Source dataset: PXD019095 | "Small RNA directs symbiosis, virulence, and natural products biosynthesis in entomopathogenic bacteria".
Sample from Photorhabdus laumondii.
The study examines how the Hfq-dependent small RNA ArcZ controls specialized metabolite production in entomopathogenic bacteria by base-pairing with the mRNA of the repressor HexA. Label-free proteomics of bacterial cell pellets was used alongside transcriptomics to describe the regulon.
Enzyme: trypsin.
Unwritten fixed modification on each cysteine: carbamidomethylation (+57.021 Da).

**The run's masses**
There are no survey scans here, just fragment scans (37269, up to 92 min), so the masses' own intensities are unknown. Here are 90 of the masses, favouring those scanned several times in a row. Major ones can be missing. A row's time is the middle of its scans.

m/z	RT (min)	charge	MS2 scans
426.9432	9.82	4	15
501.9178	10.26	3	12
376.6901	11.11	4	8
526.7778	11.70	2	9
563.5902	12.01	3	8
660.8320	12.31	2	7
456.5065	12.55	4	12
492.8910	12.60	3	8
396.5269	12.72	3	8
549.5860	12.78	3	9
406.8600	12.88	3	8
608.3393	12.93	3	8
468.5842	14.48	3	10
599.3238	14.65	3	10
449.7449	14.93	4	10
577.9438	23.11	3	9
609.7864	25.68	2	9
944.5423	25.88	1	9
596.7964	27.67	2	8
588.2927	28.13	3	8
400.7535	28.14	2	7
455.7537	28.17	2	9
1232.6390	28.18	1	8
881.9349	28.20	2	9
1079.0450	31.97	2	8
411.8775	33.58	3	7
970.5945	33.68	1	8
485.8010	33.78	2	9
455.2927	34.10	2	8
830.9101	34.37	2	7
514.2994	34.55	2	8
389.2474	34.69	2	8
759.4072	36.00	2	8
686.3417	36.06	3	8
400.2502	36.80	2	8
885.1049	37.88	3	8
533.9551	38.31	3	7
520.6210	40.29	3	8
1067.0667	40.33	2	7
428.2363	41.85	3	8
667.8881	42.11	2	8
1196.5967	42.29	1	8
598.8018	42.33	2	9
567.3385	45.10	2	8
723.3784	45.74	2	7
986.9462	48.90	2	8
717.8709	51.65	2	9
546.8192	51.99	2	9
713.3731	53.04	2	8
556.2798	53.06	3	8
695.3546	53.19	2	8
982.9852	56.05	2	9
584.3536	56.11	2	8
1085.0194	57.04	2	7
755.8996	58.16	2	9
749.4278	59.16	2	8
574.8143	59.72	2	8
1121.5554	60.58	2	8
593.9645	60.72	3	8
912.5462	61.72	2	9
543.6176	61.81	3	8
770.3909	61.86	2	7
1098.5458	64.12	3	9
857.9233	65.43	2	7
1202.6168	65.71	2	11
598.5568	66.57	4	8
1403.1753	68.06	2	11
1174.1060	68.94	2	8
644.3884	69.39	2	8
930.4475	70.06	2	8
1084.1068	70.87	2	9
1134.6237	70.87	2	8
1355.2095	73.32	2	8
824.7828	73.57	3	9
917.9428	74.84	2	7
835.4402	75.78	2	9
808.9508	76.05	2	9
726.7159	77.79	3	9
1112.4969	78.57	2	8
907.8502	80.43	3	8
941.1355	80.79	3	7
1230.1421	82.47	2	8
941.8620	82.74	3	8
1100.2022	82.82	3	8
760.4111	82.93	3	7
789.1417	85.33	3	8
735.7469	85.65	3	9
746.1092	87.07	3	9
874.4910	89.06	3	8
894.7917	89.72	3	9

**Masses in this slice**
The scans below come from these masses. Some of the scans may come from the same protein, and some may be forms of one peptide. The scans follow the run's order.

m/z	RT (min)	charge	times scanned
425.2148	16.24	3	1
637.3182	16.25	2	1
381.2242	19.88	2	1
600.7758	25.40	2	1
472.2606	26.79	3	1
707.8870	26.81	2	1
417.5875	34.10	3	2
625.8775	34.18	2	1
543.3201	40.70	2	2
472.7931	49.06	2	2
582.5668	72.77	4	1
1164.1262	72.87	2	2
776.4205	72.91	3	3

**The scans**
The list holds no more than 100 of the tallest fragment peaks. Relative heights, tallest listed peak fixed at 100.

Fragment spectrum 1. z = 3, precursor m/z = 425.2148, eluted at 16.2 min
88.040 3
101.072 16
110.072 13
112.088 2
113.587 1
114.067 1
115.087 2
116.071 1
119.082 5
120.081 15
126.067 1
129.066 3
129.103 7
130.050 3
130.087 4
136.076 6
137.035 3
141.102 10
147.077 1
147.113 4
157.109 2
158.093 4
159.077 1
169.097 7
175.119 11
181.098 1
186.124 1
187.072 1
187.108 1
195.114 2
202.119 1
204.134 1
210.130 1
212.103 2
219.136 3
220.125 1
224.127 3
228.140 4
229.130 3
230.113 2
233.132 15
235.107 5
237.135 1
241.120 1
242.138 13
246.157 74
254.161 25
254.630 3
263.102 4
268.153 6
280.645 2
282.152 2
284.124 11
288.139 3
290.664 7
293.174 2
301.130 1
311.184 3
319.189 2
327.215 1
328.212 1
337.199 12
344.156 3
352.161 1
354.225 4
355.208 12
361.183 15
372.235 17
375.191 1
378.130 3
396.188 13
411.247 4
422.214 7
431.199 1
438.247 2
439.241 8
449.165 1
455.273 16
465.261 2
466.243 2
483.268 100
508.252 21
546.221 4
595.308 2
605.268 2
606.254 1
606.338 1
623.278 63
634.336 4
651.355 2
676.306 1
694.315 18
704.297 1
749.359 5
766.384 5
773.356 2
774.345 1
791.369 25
Interpretation: RPTQPADFDAR
Assignment confidence: very high, 99%
Identified fragments:
y1	175.119
y2	246.157
y3	361.183
y3++	181.098
y4	508.252
y4++	254.630
y5	623.278
y6	694.315
y7	791.369
y7++	396.188
b2	254.161
b3	355.208
b4	483.268
b4++	242.138
b5++	290.664
b6	651.355
b7	766.384
y1-H2O	157.109
y1-NH3	158.093
y2-NH3	229.130
y3-NH3	344.156
y5-H2O	605.268
y5-NH3	606.254
y6-H2O	676.306
y7-H2O	773.356
y7-NH3	774.345
b2-NH3	237.135
b3-H2O	337.199
b4-H2O	465.261
b4-NH3	466.243
b4-H2O++	233.132
b5-NH3++	282.152
b6-NH3	634.336
b7-NH3	749.359
a3	327.215
a4	455.273
int(PA-CO)	141.102
int(AD-CO)	159.077
int(PA)	169.097
int(AD)	187.072
int(TQ-CO)	202.119
int(TQ-H2O)	212.103
int(TQ)	230.113
int(DF-CO)	235.107
int(DF)	263.102
int(PAD)	284.124
int(DFD)	378.130
int(PADF)	431.199
int(ADFD)	449.165
int(PADFD)	546.221
D immonium	88.040
Q immonium	101.072
R-NH3 immonium	112.088
F immonium	120.081

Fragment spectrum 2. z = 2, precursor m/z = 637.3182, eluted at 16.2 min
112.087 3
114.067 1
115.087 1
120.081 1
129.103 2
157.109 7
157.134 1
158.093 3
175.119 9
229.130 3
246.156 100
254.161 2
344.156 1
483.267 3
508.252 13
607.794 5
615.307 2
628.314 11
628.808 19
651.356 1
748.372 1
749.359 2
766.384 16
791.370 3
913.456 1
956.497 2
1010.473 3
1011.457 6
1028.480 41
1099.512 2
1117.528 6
The same neutral mass as scan 1, in a different charge state and at about the same time. The peaks in common include scan 1's b2, b4, b6, b7, y1, y2, y4 and y7.
Interpretation: RPTQPADFDAR
Assignment confidence: very high, 99%
Identified fragments:
y1	175.119
y2	246.156
y4	508.252
y7	791.370
y10	1117.528
b2	254.161
b4	483.267
b6	651.356
b7	766.384
b8	913.456
b9	1028.480
b10	1099.512
y1-H2O	157.109
y1-NH3	158.093
y2-NH3	229.130
y3-NH3	344.156
b7-H2O	748.372
b7-NH3	749.359
b9-H2O	1010.473
b9-NH3	1011.457
precursor-H2O++	628.314
precursor-NH3++	628.808
R-NH3 immonium	112.087
F immonium	120.081

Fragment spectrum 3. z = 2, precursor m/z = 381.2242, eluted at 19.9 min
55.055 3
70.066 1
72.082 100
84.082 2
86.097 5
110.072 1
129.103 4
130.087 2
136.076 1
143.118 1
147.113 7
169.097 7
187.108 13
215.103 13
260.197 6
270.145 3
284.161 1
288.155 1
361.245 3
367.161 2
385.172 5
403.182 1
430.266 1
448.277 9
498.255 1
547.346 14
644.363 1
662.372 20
Interpretation: VDVSTLK
Assignment confidence: very high, 98%
Identified fragments:
y1	147.113
y2	260.197
y3	361.245
y4	448.277
y5	547.346
y6	662.372
b2	215.103
y1-H2O	129.103
y1-NH3	130.087
y4-H2O	430.266
y6-H2O	644.363
a2	187.108
int(VST-H2O)	270.145
int(VST)	288.155
int(DVST)	403.182
V immonium	72.082
K-NH3 immonium	84.082
L/I immonium	86.097

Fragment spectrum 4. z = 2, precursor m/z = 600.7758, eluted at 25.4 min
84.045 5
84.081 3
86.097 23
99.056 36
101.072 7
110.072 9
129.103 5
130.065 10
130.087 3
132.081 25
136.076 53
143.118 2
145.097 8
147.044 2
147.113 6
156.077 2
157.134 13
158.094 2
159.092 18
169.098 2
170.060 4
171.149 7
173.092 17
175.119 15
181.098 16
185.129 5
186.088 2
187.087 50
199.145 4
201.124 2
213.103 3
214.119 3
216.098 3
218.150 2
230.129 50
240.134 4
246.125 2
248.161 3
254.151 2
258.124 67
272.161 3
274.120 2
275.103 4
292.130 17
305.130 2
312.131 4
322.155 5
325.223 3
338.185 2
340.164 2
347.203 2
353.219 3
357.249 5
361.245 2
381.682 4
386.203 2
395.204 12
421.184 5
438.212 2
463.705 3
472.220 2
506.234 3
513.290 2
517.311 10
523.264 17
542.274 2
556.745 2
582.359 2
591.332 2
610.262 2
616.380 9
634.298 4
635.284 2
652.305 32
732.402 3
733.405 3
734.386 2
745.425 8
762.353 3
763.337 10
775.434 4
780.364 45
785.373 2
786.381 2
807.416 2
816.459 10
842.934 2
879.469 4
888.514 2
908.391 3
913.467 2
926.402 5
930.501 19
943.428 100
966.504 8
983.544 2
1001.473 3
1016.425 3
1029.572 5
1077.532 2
Interpretation: AWYQEQGYR
Assignment confidence: very high, 99%
Identified fragments:
y1	175.119
y2	338.185
y3	395.204
y4	523.264
y5	652.305
y6	780.364
y7	943.428
y7++	472.220
b2	258.124
b3	421.184
y1-NH3	158.094
y4-NH3	506.234
y5-H2O	634.298
y5-NH3	635.284
y6-H2O	762.353
y6-NH3	763.337
y6-H2O++	381.682
y7-NH3	926.402
y7-NH3++	463.705
y8-NH3++	556.745
a2	230.129
int(QG)	186.088
int(YQ)	292.130
E-H2O immonium	84.045
Q immonium	101.072
Y immonium	136.076
W immonium	159.092

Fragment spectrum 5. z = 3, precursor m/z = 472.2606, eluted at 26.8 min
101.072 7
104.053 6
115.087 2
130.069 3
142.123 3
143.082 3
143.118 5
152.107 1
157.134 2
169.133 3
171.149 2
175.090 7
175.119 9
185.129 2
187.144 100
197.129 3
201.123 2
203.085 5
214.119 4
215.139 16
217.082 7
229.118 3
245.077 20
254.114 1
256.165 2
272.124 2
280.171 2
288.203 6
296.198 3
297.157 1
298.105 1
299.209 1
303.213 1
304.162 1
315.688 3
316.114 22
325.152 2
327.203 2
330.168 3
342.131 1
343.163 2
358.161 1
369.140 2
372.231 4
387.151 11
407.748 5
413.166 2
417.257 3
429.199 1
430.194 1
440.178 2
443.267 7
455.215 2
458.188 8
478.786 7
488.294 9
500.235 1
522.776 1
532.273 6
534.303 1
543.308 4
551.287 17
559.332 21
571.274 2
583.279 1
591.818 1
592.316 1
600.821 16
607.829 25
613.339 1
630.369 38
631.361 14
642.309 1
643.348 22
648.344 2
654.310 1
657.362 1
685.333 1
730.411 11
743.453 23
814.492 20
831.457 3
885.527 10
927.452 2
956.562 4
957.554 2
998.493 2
Interpretation: TLDEAAALAAANKR
Assignment confidence: very high, 99%
Identified fragments:
y1	175.119
y2	303.213
y3	417.257
y4	488.294
y5	559.332
y5++	280.171
y6	630.369
y6++	315.688
y7	743.453
y7++	372.231
y8	814.492
y8++	407.748
y9	885.527
y9++	443.267
y10	956.562
y10++	478.786
y11++	543.308
y12++	600.821
y13++	657.362
b2	215.139
b3	330.168
y6-NH3	613.339
y11-H2O++	534.303
y12-H2O++	591.818
b2-H2O	197.129
b7-H2O	654.310
a2	187.144
int(AA-CO)	115.087
int(AA)	143.082
int(AL-CO)	157.134
int(AL)	185.129
int(LD-CO)	201.123
int(AAA)	214.119
int(DE-CO)	217.082
int(LD)	229.118
int(DE)	245.077
int(EAA-H2O)	254.114
int(AAL)	256.165
int(EAA)	272.124
int(DEA-H2O)	298.105
int(DEA)	316.114
int(AAAL)	327.203
int(EAAA)	343.163
int(LDE)	358.161
int(DEAA)	387.151
int(LDEA)	429.199
y12-H2O++ M+1	592.316
y10 M+1	957.554

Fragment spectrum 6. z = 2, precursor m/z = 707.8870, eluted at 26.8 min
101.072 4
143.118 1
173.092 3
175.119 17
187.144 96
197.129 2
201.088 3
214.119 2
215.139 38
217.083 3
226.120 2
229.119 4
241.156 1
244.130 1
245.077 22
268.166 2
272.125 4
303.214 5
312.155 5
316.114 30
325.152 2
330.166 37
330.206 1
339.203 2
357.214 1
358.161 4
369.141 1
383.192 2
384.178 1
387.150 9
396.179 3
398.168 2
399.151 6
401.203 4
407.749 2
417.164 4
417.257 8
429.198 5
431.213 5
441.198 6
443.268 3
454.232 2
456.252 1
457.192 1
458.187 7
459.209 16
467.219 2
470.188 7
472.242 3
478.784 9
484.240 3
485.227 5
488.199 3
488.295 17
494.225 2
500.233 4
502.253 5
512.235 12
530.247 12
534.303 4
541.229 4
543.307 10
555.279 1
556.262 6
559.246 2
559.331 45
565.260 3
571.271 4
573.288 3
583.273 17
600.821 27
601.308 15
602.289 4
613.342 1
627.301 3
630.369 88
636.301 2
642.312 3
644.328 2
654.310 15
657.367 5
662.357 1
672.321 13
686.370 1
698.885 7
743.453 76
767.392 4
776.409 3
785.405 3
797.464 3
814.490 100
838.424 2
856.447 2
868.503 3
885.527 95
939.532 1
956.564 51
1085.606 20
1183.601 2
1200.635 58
Same neutral mass as scan 5, in a different charge state and at about the same time. Shared peaks include scan 5's y8++, y9, y9++, y10, y10++, y11++, y12++ and y13++.
Interpretation: TLDEAAALAAANKR
Assignment confidence: very high, 99%
Identified fragments:
y1	175.119
y2	303.214
y3	417.257
y4	488.295
y5	559.331
y6	630.369
y7	743.453
y8	814.490
y8++	407.749
y9	885.527
y9++	443.268
y10	956.564
y10++	478.784
y11	1085.606
y11++	543.307
y12	1200.635
y12++	600.821
y13++	657.367
b2	215.139
b3	330.166
b4	459.209
b5	530.247
b7	672.321
b8	785.405
b9	856.447
y6-NH3	613.342
y8-NH3	797.464
y9-NH3	868.503
y10-NH3	939.532
y11-H2O++	534.303
y12-NH3	1183.601
b2-H2O	197.129
b3-H2O	312.155
b4-H2O	441.198
b5-H2O	512.235
b6-H2O	583.273
b7-H2O	654.310
b8-H2O	767.392
b9-H2O	838.424
a2	187.144
a4	431.213
a5	502.253
a7	644.328
precursor-H2O++	698.885
int(EA-CO)	173.092
int(EA)	201.088
int(AAA)	214.119
int(DE-CO)	217.083
int(LD)	229.119
int(DE)	245.077
int(EAA)	272.125
int(DEA)	316.114
int(LDE)	358.161
int(DEAA)	387.150
int(LDEA)	429.198

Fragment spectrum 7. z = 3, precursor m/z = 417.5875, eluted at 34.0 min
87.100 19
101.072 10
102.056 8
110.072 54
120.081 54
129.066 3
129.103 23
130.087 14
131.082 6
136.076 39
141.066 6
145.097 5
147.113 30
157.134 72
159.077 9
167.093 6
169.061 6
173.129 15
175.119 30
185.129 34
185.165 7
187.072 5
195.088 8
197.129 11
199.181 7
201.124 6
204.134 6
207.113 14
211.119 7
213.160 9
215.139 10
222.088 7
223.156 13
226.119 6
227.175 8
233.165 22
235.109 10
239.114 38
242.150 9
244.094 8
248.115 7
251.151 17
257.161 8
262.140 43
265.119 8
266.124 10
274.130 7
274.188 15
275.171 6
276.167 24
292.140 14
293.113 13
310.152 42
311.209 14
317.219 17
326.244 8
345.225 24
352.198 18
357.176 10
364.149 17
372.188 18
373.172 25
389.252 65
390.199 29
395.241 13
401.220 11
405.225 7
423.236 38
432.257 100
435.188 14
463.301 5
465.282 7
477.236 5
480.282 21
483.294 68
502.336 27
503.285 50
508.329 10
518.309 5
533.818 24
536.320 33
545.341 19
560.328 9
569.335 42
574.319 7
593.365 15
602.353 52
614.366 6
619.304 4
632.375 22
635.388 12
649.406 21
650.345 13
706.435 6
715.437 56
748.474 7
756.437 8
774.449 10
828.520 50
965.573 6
Interpretation: LATHLIVLQDK
Assignment confidence: very high, 99%
Identified fragments:
y1	147.113
y2	262.140
y3	390.199
y4	503.285
y5	602.353
y6	715.437
y7	828.520
y8	965.573
y8++	483.294
y9++	533.818
y10++	569.335
b2	185.129
b4	423.236
b5	536.320
b6	649.406
b7	748.474
y1-H2O	129.103
y1-NH3	130.087
y3-H2O	372.188
y3-NH3	373.172
y10-H2O++	560.328
b4-H2O	405.225
b5-H2O	518.309
a2	157.134
a4	395.241
a5	508.329
int(IV-CO)	185.165
int(LI-CO)	199.181
int(TH-CO)	211.119
int(IV)	213.160
int(HL-CO)	223.156
int(LI)	227.175
int(TH)	239.114
int(LQ)	242.150
int(QD)	244.094
int(HL)	251.151
int(ATH-H2O)	292.140
int(ATH)	310.152
int(LIV)	326.244
int(THL)	352.198
int(LQD)	357.176
int(HLIV)	463.301
int(THLI)	465.282
Q immonium	101.072
H immonium	110.072

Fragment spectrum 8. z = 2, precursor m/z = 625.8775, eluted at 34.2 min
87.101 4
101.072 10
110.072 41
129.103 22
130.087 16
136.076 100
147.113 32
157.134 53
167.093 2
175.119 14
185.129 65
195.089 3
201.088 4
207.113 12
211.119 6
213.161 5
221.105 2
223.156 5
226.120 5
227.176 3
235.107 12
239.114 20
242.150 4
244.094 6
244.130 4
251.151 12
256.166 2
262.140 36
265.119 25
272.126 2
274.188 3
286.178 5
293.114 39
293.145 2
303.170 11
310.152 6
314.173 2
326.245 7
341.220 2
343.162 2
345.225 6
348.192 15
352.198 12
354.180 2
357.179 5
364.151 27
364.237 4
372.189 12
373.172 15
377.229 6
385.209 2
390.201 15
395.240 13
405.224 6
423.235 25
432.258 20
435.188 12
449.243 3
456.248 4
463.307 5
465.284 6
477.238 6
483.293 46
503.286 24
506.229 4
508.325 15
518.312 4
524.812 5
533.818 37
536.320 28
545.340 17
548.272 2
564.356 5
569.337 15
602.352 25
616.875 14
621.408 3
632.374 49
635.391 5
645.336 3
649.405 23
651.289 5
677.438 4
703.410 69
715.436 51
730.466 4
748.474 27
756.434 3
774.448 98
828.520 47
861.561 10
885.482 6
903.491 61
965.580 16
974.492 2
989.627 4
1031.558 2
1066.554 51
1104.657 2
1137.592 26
Same neutral mass as scan 7, at another charge and at about the same time. The peaks in common include that scan's y4, y5, y6, y7, y8, y8++, y9++ and y10++.
Interpretation: LATHLIVLQDK
Assignment confidence: very high, 99%
Identified fragments:
y1	147.113
y2	262.140
y3	390.201
y4	503.286
y5	602.352
y6	715.436
y7	828.520
y8	965.580
y8++	483.293
y9++	533.818
y10++	569.337
b2	185.129
b3	286.178
b4	423.235
b5	536.320
b6	649.405
b7	748.474
b8	861.561
y1-H2O	129.103
y1-NH3	130.087
y2-H2O	244.130
y3-H2O	372.189
y3-NH3	373.172
y9-H2O++	524.812
b4-H2O	405.224
b5-H2O	518.312
b7-H2O	730.466
a2	157.134
a4	395.240
a5	508.325
a6	621.408
precursor-H2O++	616.875
int(TH-CO)	211.119
int(IV)	213.161
int(TH-H2O)	221.105
int(HL-CO)	223.156
int(LI)	227.176
int(TH)	239.114
int(LQ)	242.150
int(QD)	244.094
int(HL)	251.151
int(ATH)	310.152
int(LIV)	326.245
int(VLQ)	341.220
int(THL)	352.198
int(LQD)	357.179
int(HLI)	364.237
int(VLQD)	456.248
int(HLIV)	463.307
int(THLI)	465.284
Q immonium	101.072
H immonium	110.072
Looks chimeric with: IAYEAASLSAVR/2 at m/z 625.84, with y1 175.119, y2 274.188, y3 345.225, b3 348.192, y4 432.258, b4 477.238, y5 545.340, b5 548.272, y6 632.374, y7 703.410, y8 774.448, y9 903.491, y10 1066.554, y11 1137.592

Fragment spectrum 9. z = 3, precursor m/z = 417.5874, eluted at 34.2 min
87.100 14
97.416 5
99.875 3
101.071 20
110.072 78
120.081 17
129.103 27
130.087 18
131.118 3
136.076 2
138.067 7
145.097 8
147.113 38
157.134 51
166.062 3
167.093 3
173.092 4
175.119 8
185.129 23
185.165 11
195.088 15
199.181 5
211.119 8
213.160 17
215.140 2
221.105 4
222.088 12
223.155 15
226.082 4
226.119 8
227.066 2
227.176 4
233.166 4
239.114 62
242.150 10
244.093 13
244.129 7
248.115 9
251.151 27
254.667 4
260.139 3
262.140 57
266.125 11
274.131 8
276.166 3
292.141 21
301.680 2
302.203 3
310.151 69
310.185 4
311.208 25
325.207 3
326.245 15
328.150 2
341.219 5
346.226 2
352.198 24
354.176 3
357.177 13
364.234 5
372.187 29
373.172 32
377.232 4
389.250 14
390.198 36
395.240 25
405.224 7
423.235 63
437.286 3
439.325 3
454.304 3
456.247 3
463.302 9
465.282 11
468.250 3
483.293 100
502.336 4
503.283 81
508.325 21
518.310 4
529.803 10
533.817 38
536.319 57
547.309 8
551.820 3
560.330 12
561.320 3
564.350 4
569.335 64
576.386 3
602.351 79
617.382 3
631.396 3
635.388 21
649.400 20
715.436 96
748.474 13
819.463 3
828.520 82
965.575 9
Same neutral mass as scan 8, in a different charge state and at about the same time. Recurring here: scan 8's y4, y5, y6, y7, y8, y8++, y9++ and y10++.
Interpretation: LATHLIVLQDK
Assignment confidence: very high, 99%
Identified fragments:
y1	147.113
y2	262.140
y3	390.198
y4	503.283
y5	602.351
y5++	301.680
y6	715.436
y7	828.520
y8	965.575
y8++	483.293
y9++	533.817
y10++	569.335
b2	185.129
b4	423.235
b5	536.319
b6	649.400
b6++	325.207
b7	748.474
y1-H2O	129.103
y1-NH3	130.087
y2-H2O	244.129
y3-H2O	372.187
y3-NH3	373.172
y10-H2O++	560.330
b4-H2O	405.224
b5-H2O	518.310
b6-H2O	631.396
a2	157.134
a4	395.240
a5	508.325
int(AT-CO)	145.097
int(AT)	173.092
int(IV-CO)	185.165
int(LI-CO)	199.181
int(TH-CO)	211.119
int(IV)	213.160
int(TH-H2O)	221.105
int(HL-CO)	223.155
int(LI)	227.176
int(TH)	239.114
int(LQ)	242.150
int(QD)	244.093
int(HL)	251.151
int(ATH-H2O)	292.141
int(ATH)	310.151
int(LIV)	326.245
int(VLQ)	341.219
int(THL)	352.198
int(LQD)	357.177
int(HLI)	364.234
int(LIVL)	439.325
int(IVLQ)	454.304
int(VLQD)	456.247
int(HLIV)	463.302
int(THLI)	465.282
Q immonium	101.071
H immonium	110.072

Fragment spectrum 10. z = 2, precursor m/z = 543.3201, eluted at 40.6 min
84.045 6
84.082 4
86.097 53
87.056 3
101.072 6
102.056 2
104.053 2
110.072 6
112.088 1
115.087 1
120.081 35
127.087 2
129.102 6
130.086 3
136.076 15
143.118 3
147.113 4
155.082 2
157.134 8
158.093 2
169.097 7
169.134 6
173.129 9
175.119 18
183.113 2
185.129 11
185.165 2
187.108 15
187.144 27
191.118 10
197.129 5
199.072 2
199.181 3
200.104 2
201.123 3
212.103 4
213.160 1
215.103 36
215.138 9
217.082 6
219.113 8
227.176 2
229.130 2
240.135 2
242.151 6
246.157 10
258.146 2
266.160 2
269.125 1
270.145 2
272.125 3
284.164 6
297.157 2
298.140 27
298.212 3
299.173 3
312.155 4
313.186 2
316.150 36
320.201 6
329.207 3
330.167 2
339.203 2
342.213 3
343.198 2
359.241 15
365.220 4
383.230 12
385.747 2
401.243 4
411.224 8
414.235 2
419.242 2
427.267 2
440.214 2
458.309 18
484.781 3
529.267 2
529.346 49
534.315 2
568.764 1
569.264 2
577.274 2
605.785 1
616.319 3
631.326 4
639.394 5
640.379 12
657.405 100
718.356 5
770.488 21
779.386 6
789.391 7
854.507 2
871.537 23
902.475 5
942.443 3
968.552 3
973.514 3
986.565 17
Interpretation: VDTIQAVLAR
Assignment confidence: very high, 99%
Identified fragments:
y1	175.119
y2	246.157
y3	359.241
y4	458.309
y5	529.346
y6	657.405
y6++	329.207
y7	770.488
y7++	385.747
y8	871.537
y9	986.565
b2	215.103
b3	316.150
y1-NH3	158.093
y2-NH3	229.130
y3-NH3	342.213
y6-NH3	640.379
y8-NH3	854.507
y8-H2O++	427.267
y9-H2O	968.552
y9-H2O++	484.781
b3-H2O	298.140
b4-H2O	411.224
a2	187.108
precursor-H2O++	534.315
int(VL-CO)	185.165
int(TI-CO)	187.144
int(TI-H2O)	197.129
int(DT-H2O)	199.072
int(QA)	200.104
int(VL)	213.160
int(TI)	215.138
int(DT)	217.082
int(IQ)	242.151
int(QAV)	299.173
int(DTI-H2O)	312.155
int(IQA)	313.186
int(DTI)	330.167
int(TIQ)	343.198
int(TIQA)	414.235
Q-NH3 immonium	84.045
L/I immonium	86.097
Q immonium	101.072
R-NH3 immonium	112.088
Looks chimeric with: IALASPDMIR/2 at m/z 543.80, with b2 185.129, b3 298.212, y3 419.242, y5 631.326, y6 718.356, y7 789.391, y8 902.475, y9 973.514

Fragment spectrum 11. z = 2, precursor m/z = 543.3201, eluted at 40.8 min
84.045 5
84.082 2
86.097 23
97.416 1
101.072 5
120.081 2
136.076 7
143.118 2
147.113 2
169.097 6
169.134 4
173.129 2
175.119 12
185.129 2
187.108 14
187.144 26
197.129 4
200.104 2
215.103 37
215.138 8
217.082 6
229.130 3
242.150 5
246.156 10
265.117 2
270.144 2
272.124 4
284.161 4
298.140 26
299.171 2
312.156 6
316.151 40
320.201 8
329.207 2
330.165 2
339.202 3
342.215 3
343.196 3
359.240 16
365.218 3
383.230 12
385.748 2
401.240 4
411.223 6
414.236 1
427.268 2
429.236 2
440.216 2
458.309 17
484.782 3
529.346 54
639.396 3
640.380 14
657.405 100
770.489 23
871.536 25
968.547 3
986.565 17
Same precursor as scan 10 and at about the same time. Shared peaks include scan 10's y4, y5, y6, y6++, y7, y7++, y8 and y9.
Interpretation: VDTIQAVLAR
Assignment confidence: very high, 99%
Identified fragments:
y1	175.119
y2	246.156
y3	359.240
y4	458.309
y5	529.346
y6	657.405
y6++	329.207
y7	770.489
y7++	385.748
y8	871.536
y9	986.565
b2	215.103
b3	316.151
b4	429.236
y2-NH3	229.130
y3-NH3	342.215
y6-NH3	640.380
y8-H2O++	427.268
y9-H2O	968.547
y9-H2O++	484.782
b3-H2O	298.140
b4-H2O	411.223
a2	187.108
a4	401.240
int(LA)	185.129
int(TI-CO)	187.144
int(TI-H2O)	197.129
int(QA)	200.104
int(TI)	215.138
int(DT)	217.082
int(IQ)	242.150
int(QAV)	299.171
int(DTI-H2O)	312.156
int(DTI)	330.165
int(TIQ)	343.196
int(TIQA)	414.236
Q-NH3 immonium	84.045
L/I immonium	86.097
Q immonium	101.072

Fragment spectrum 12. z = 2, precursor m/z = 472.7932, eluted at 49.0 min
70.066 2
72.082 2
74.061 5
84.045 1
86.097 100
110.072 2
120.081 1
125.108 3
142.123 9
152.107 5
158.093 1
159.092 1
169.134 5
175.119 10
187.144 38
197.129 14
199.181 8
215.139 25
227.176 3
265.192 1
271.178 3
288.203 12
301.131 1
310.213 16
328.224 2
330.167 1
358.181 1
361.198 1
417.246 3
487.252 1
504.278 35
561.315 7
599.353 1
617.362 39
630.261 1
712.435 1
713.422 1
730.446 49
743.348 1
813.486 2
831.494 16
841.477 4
Interpretation: LTLLSELR
Assignment confidence: very high, 99%
Identified fragments:
y1	175.119
y2	288.203
y3	417.246
y4	504.278
y5	617.362
y6	730.446
y7	831.494
b2	215.139
b3	328.224
y1-NH3	158.093
y2-NH3	271.178
y4-NH3	487.252
y5-H2O	599.353
y6-H2O	712.435
y6-NH3	713.422
y7-H2O	813.486
b2-H2O	197.129
b3-H2O	310.213
a2	187.144
int(LL-CO)	199.181
int(LL)	227.176
int(LSE)	330.167
T immonium	74.061
E-H2O immonium	84.045
L/I immonium	86.097

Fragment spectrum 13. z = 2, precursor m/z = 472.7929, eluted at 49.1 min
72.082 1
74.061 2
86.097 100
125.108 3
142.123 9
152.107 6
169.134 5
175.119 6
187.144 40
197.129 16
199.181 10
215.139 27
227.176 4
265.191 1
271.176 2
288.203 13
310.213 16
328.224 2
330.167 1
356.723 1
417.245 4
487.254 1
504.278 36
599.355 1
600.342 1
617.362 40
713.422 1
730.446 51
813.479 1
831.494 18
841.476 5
The same precursor as scan 12 and at about the same time. Recurring here: scan 12's b3, y1, y2, y3, y4, y5, y6 and y7.
Interpretation: LTLLSELR
Assignment confidence: very high, 99%
Identified fragments:
y1	175.119
y2	288.203
y3	417.245
y4	504.278
y5	617.362
y6	730.446
y7	831.494
b2	215.139
b3	328.224
y2-NH3	271.176
y4-NH3	487.254
y5-H2O	599.355
y6-NH3	713.422
y6-H2O++	356.723
y7-H2O	813.479
b2-H2O	197.129
b3-H2O	310.213
a2	187.144
int(LL-CO)	199.181
int(LL)	227.176
int(LSE)	330.167
T immonium	74.061
L/I immonium	86.097

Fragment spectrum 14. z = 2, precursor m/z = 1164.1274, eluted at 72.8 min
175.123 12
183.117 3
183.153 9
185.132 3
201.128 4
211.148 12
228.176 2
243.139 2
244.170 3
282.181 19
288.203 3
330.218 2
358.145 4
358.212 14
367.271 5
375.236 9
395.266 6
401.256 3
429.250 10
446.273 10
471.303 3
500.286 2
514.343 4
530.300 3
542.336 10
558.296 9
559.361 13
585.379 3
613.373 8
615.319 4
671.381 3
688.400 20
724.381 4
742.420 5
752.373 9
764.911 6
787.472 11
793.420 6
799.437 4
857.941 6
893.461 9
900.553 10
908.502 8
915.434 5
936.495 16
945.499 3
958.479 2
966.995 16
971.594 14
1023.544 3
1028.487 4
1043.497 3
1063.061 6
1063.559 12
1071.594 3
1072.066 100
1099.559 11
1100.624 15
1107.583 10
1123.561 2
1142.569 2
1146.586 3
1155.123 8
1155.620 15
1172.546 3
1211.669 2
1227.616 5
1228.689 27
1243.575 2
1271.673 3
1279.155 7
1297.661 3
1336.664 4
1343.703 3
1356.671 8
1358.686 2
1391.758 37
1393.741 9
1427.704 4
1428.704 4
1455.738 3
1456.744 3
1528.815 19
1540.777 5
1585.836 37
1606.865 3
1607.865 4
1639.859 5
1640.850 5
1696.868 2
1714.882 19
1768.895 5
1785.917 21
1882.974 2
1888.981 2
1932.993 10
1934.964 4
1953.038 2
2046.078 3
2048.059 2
Interpretation: LAPLFAEGHYQEALVELASLR
Assignment confidence: very high, 99%
Identified fragments:
y1	175.123
y2	288.203
y3	375.236
y4	446.273
y5	559.361
y6	688.400
y7	787.472
y8	900.553
y9	971.594
y10	1100.624
y11	1228.689
y12	1391.758
y13	1528.815
y13++	764.911
y14	1585.836
y14++	793.420
y15	1714.882
y15++	857.941
y16	1785.917
y16++	893.461
y17	1932.993
y17++	966.995
y18	2046.078
y18++	1023.544
y19++	1072.066
y20++	1107.583
b2	185.132
b3	282.181
b4	395.266
b5	542.336
b6	613.373
b7	742.420
b8	799.437
b9	936.495
b10	1099.559
b11	1227.616
b12	1356.671
b13	1427.704
b14	1540.777
b15	1639.859
b16	1768.895
b18	1953.038
y3-NH3	358.212
y4-NH3	429.250
y6-NH3	671.381
y11-NH3	1211.669
y15-H2O	1696.868
y17-NH3++	958.479
y19-H2O++	1063.061
y19-NH3++	1063.559
a4	367.271
a5	514.343
a6	585.379
a9	908.502
precursor-H2O++	1155.123
precursor-NH3++	1155.620
int(SL-H2O)	183.117
int(PL-CO)	183.153
int(SL)	201.128
int(PL)	211.148
int(EL)	243.139
int(PLFAE)	558.296
int(PLFAEG)	615.319
b13 M+1	1428.704
b15 M+1	1640.850

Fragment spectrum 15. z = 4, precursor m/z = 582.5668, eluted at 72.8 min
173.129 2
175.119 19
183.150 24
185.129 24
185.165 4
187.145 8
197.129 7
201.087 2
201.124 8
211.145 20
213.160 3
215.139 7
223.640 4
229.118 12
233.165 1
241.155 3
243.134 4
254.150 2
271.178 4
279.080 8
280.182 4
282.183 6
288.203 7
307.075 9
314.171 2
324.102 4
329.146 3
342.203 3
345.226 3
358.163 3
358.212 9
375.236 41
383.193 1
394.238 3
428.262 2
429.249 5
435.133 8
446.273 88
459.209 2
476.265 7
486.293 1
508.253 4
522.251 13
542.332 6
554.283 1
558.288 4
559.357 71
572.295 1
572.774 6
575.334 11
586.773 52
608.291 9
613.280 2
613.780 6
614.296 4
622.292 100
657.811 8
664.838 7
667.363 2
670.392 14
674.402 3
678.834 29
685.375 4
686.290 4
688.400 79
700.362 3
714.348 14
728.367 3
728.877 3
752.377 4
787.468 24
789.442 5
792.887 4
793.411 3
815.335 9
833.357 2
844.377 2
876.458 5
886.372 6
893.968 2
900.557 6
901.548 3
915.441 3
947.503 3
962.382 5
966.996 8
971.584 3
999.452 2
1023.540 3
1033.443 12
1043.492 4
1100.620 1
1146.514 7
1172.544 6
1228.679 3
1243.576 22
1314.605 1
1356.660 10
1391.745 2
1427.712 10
The same neutral mass as scan 14, in a different charge state and at about the same time. Shared peaks include that scan's y8, y9, y10, y11, y12, y14++, y17++ and y18++.
Interpretation: LAPLFAEGHYQEALVELASLR
Assignment confidence: very high, 99%
Identified fragments:
y1	175.119
y2	288.203
y3	375.236
y4	446.273
y4++	223.640
y5	559.357
y5++	280.182
y6	688.400
y7	787.468
y7++	394.238
y8	900.557
y9	971.584
y9++	486.293
y10	1100.620
y11	1228.679
y12	1391.745
y14++	793.411
y15+++	572.295
y17++	966.996
y18++	1023.540
b2	185.129
b3	282.183
b5	542.332
b12	1356.660
b12++	678.834
b13	1427.712
b13++	714.348
y2-NH3	271.178
y3-NH3	358.212
y4-H2O	428.262
y4-NH3	429.249
y6-H2O	670.392
int(SL-CO)	173.129
int(PL-CO)	183.150
int(LV-CO)	185.165
int(AE)	201.087
int(SL)	201.124
int(PL)	211.145
int(LV)	213.160
int(EL-CO)	215.139
int(VE)	229.118
int(EL)	243.134
int(EAL)	314.171
int(QEA)	329.146
int(LVE)	342.203
int(PLFAE)	558.288
y8 M+1	901.548

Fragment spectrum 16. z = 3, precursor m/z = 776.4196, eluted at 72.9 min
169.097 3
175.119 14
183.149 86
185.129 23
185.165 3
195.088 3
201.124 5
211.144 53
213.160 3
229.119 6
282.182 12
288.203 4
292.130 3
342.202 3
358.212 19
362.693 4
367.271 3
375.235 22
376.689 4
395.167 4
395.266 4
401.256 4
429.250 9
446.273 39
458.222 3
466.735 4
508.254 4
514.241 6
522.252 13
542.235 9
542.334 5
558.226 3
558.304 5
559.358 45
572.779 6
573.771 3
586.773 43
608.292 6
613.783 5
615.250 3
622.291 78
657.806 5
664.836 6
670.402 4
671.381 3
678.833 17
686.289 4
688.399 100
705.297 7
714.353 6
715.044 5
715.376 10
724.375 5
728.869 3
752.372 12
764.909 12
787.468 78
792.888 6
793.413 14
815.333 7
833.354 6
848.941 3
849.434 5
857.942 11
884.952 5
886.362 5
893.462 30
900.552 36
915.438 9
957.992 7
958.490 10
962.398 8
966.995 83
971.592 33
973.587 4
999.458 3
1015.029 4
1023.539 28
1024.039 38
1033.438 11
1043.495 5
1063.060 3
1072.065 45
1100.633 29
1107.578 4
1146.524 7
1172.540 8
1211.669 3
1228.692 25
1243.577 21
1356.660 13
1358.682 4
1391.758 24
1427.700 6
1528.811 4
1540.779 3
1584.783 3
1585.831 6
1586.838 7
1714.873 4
Same neutral mass as scan 15, in a different charge state and at about the same time. Shared peaks include that scan's y7, y8, y9, y10, y11, y12, y17++ and y18++.
Interpretation: LAPLFAEGHYQEALVELASLR
Assignment confidence: very high, 99%
Identified fragments:
y1	175.119
y2	288.203
y3	375.235
y4	446.273
y5	559.358
y6	688.399
y7	787.468
y8	900.552
y9	971.592
y10	1100.633
y11	1228.692
y12	1391.758
y13	1528.811
y13++	764.909
y14	1585.831
y15	1714.873
y15++	857.942
y16++	893.462
y17++	966.995
y18++	1023.539
y19++	1072.065
y19+++	715.044
y20++	1107.578
b2	185.129
b3	282.182
b4	395.266
b5	542.334
b12	1356.660
b12++	678.833
b13	1427.700
b13++	714.353
b14	1540.779
b16++	884.952
y3-NH3	358.212
y4-NH3	429.250
y11-NH3	1211.669
y15-H2O++	848.941
y15-NH3++	849.434
y17-H2O++	957.992
y17-NH3++	958.490
y18-NH3++	1015.029
y19-H2O++	1063.060
a4	367.271
int(AP)	169.097
int(PL-CO)	183.149
int(LV-CO)	185.165
int(GH)	195.088
int(SL)	201.124
int(PL)	211.144
int(LV)	213.160
int(VE)	229.119
int(YQ)	292.130
int(LVE)	342.202
int(AEGH)	395.167
int(HYQE)	558.226
y19+++ M+1	715.376
y18++ M+1	1024.039
y14 M+1	1586.838

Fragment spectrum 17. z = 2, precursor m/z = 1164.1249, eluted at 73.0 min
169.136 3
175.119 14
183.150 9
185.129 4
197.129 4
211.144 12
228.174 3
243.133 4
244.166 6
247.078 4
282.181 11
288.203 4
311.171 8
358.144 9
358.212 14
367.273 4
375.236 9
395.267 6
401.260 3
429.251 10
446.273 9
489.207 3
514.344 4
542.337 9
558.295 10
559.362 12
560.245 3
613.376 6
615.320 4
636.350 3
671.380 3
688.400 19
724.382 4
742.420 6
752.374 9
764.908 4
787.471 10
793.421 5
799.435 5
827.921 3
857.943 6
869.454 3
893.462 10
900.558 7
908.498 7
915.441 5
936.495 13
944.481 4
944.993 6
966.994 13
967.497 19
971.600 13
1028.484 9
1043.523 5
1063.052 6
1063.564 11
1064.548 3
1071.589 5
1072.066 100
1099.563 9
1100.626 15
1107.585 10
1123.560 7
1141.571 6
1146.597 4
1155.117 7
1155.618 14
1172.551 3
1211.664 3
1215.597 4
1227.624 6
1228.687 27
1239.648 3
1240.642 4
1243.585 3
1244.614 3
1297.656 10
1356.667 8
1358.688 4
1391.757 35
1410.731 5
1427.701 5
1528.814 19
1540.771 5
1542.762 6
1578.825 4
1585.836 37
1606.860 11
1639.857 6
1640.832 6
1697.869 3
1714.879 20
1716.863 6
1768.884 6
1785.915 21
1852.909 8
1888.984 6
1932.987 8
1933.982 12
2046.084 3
Same neutral mass as scan 16, in a different charge state and at about the same time. The peaks in common include that scan's y13++, y14, y15, y15++, y16++, y17++, y19++ and y20++.
Interpretation: LAPLFAEGHYQEALVELASLR
Assignment confidence: very high, 99%
Identified fragments:
y1	175.119
y2	288.203
y3	375.236
y4	446.273
y5	559.362
y6	688.400
y7	787.471
y8	900.558
y9	971.600
y10	1100.626
y11	1228.687
y12	1391.757
y13	1528.814
y13++	764.908
y14	1585.836
y14++	793.421
y15	1714.879
y15++	857.943
y16	1785.915
y16++	893.462
y17	1932.987
y17++	966.994
y18	2046.084
y19++	1072.066
y20++	1107.585
b2	185.129
b3	282.181
b4	395.267
b5	542.337
b6	613.376
b7	742.420
b8	799.435
b9	936.495
b10	1099.563
b11	1227.624
b12	1356.667
b13	1427.701
b14	1540.771
b15	1639.857
b16	1768.884
y3-NH3	358.212
y4-NH3	429.251
y6-NH3	671.380
y11-NH3	1211.664
y15-NH3	1697.869
y19-H2O++	1063.052
y19-NH3++	1063.564
a4	367.273
a5	514.344
a9	908.498
precursor-H2O++	1155.117
precursor-NH3++	1155.618
int(PL-CO)	183.150
int(PL)	211.144
int(EL)	243.133
int(PLFAE)	558.295
int(PLFAEG)	615.320
y17++ M+1	967.497
y17 M+1	1933.982

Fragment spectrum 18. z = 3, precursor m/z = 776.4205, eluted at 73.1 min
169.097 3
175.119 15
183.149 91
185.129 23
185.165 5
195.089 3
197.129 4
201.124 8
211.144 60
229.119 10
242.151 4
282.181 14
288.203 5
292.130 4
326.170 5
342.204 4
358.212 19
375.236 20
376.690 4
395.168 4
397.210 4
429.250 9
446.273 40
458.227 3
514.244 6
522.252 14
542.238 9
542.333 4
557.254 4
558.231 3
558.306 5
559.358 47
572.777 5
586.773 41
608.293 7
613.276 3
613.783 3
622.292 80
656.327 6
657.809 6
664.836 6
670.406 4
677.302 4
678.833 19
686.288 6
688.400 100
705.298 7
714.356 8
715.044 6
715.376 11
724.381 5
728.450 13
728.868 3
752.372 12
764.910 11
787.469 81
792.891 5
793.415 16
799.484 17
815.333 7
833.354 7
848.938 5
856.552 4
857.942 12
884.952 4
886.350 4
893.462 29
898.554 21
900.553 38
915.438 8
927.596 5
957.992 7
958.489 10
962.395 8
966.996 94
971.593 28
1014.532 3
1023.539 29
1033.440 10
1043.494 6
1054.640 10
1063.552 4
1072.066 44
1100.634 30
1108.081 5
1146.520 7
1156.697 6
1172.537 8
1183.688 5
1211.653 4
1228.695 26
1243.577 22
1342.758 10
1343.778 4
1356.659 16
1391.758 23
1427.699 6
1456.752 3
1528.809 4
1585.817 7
The same neutral mass as scan 14, in a different charge state and at about the same time. The peaks in common include that scan's y13, y13++, y14++, y15++, y16++, y17++, y18++ and y19++.
Interpretation: LAPLFAEGHYQEALVELASLR
Assignment confidence: very high, 99%
Identified fragments:
y1	175.119
y2	288.203
y3	375.236
y4	446.273
y5	559.358
y6	688.400
y7	787.469
y8	900.553
y9	971.593
y10	1100.634
y11	1228.695
y12	1391.758
y13	1528.809
y13++	764.910
y14++	793.415
y15++	857.942
y16++	893.462
y17++	966.996
y18++	1023.539
y19++	1072.066
y19+++	715.044
b2	185.129
b3	282.181
b5	542.333
b12	1356.659
b12++	678.833
b13	1427.699
b13++	714.356
b16++	884.952
y3-NH3	358.212
y4-NH3	429.250
y15-H2O++	848.938
y17-H2O++	957.992
y17-NH3++	958.489
y18-H2O++	1014.532
y19-NH3++	1063.552
int(AP)	169.097
int(PL-CO)	183.149
int(GH)	195.089
int(SL)	201.124
int(PL)	211.144
int(VE)	229.119
int(YQ)	292.130
int(LVE)	342.204
int(AEGH)	395.168
int(HYQE)	558.231
y19+++ M+1	715.376

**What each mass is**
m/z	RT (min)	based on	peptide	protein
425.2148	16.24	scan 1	RPTQPADFDAR	glyS
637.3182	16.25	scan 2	RPTQPADFDAR	glyS
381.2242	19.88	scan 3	VDVSTLK	glyS
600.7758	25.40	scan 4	AWYQEQGYR	glyS
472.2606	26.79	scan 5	TLDEAAALAAANKR	glyS
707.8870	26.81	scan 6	TLDEAAALAAANKR	glyS
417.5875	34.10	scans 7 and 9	LATHLIVLQDK	glyS
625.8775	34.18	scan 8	LATHLIVLQDK	glyS
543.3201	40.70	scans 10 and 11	VDTIQAVLAR	glyS
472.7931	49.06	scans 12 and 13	LTLLSELR	glyS
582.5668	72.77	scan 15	LAPLFAEGHYQEALVELASLR	glyS
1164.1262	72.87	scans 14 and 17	LAPLFAEGHYQEALVELASLR	glyS
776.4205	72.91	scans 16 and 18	LAPLFAEGHYQEALVELASLR	glyS

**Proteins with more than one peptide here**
- Scans 1, 2, 3, 4, 5, 6, 7, 8, 9, 10, 11, 12, 13, 14, 15, 16, 17 and 18: 8 peptides of Glycine--tRNA ligase beta subunit (glyS, Q7MB99). These scans cover residues 534-563, 572-585, 601-607, 614-645 and 669-676 of its 689 residues.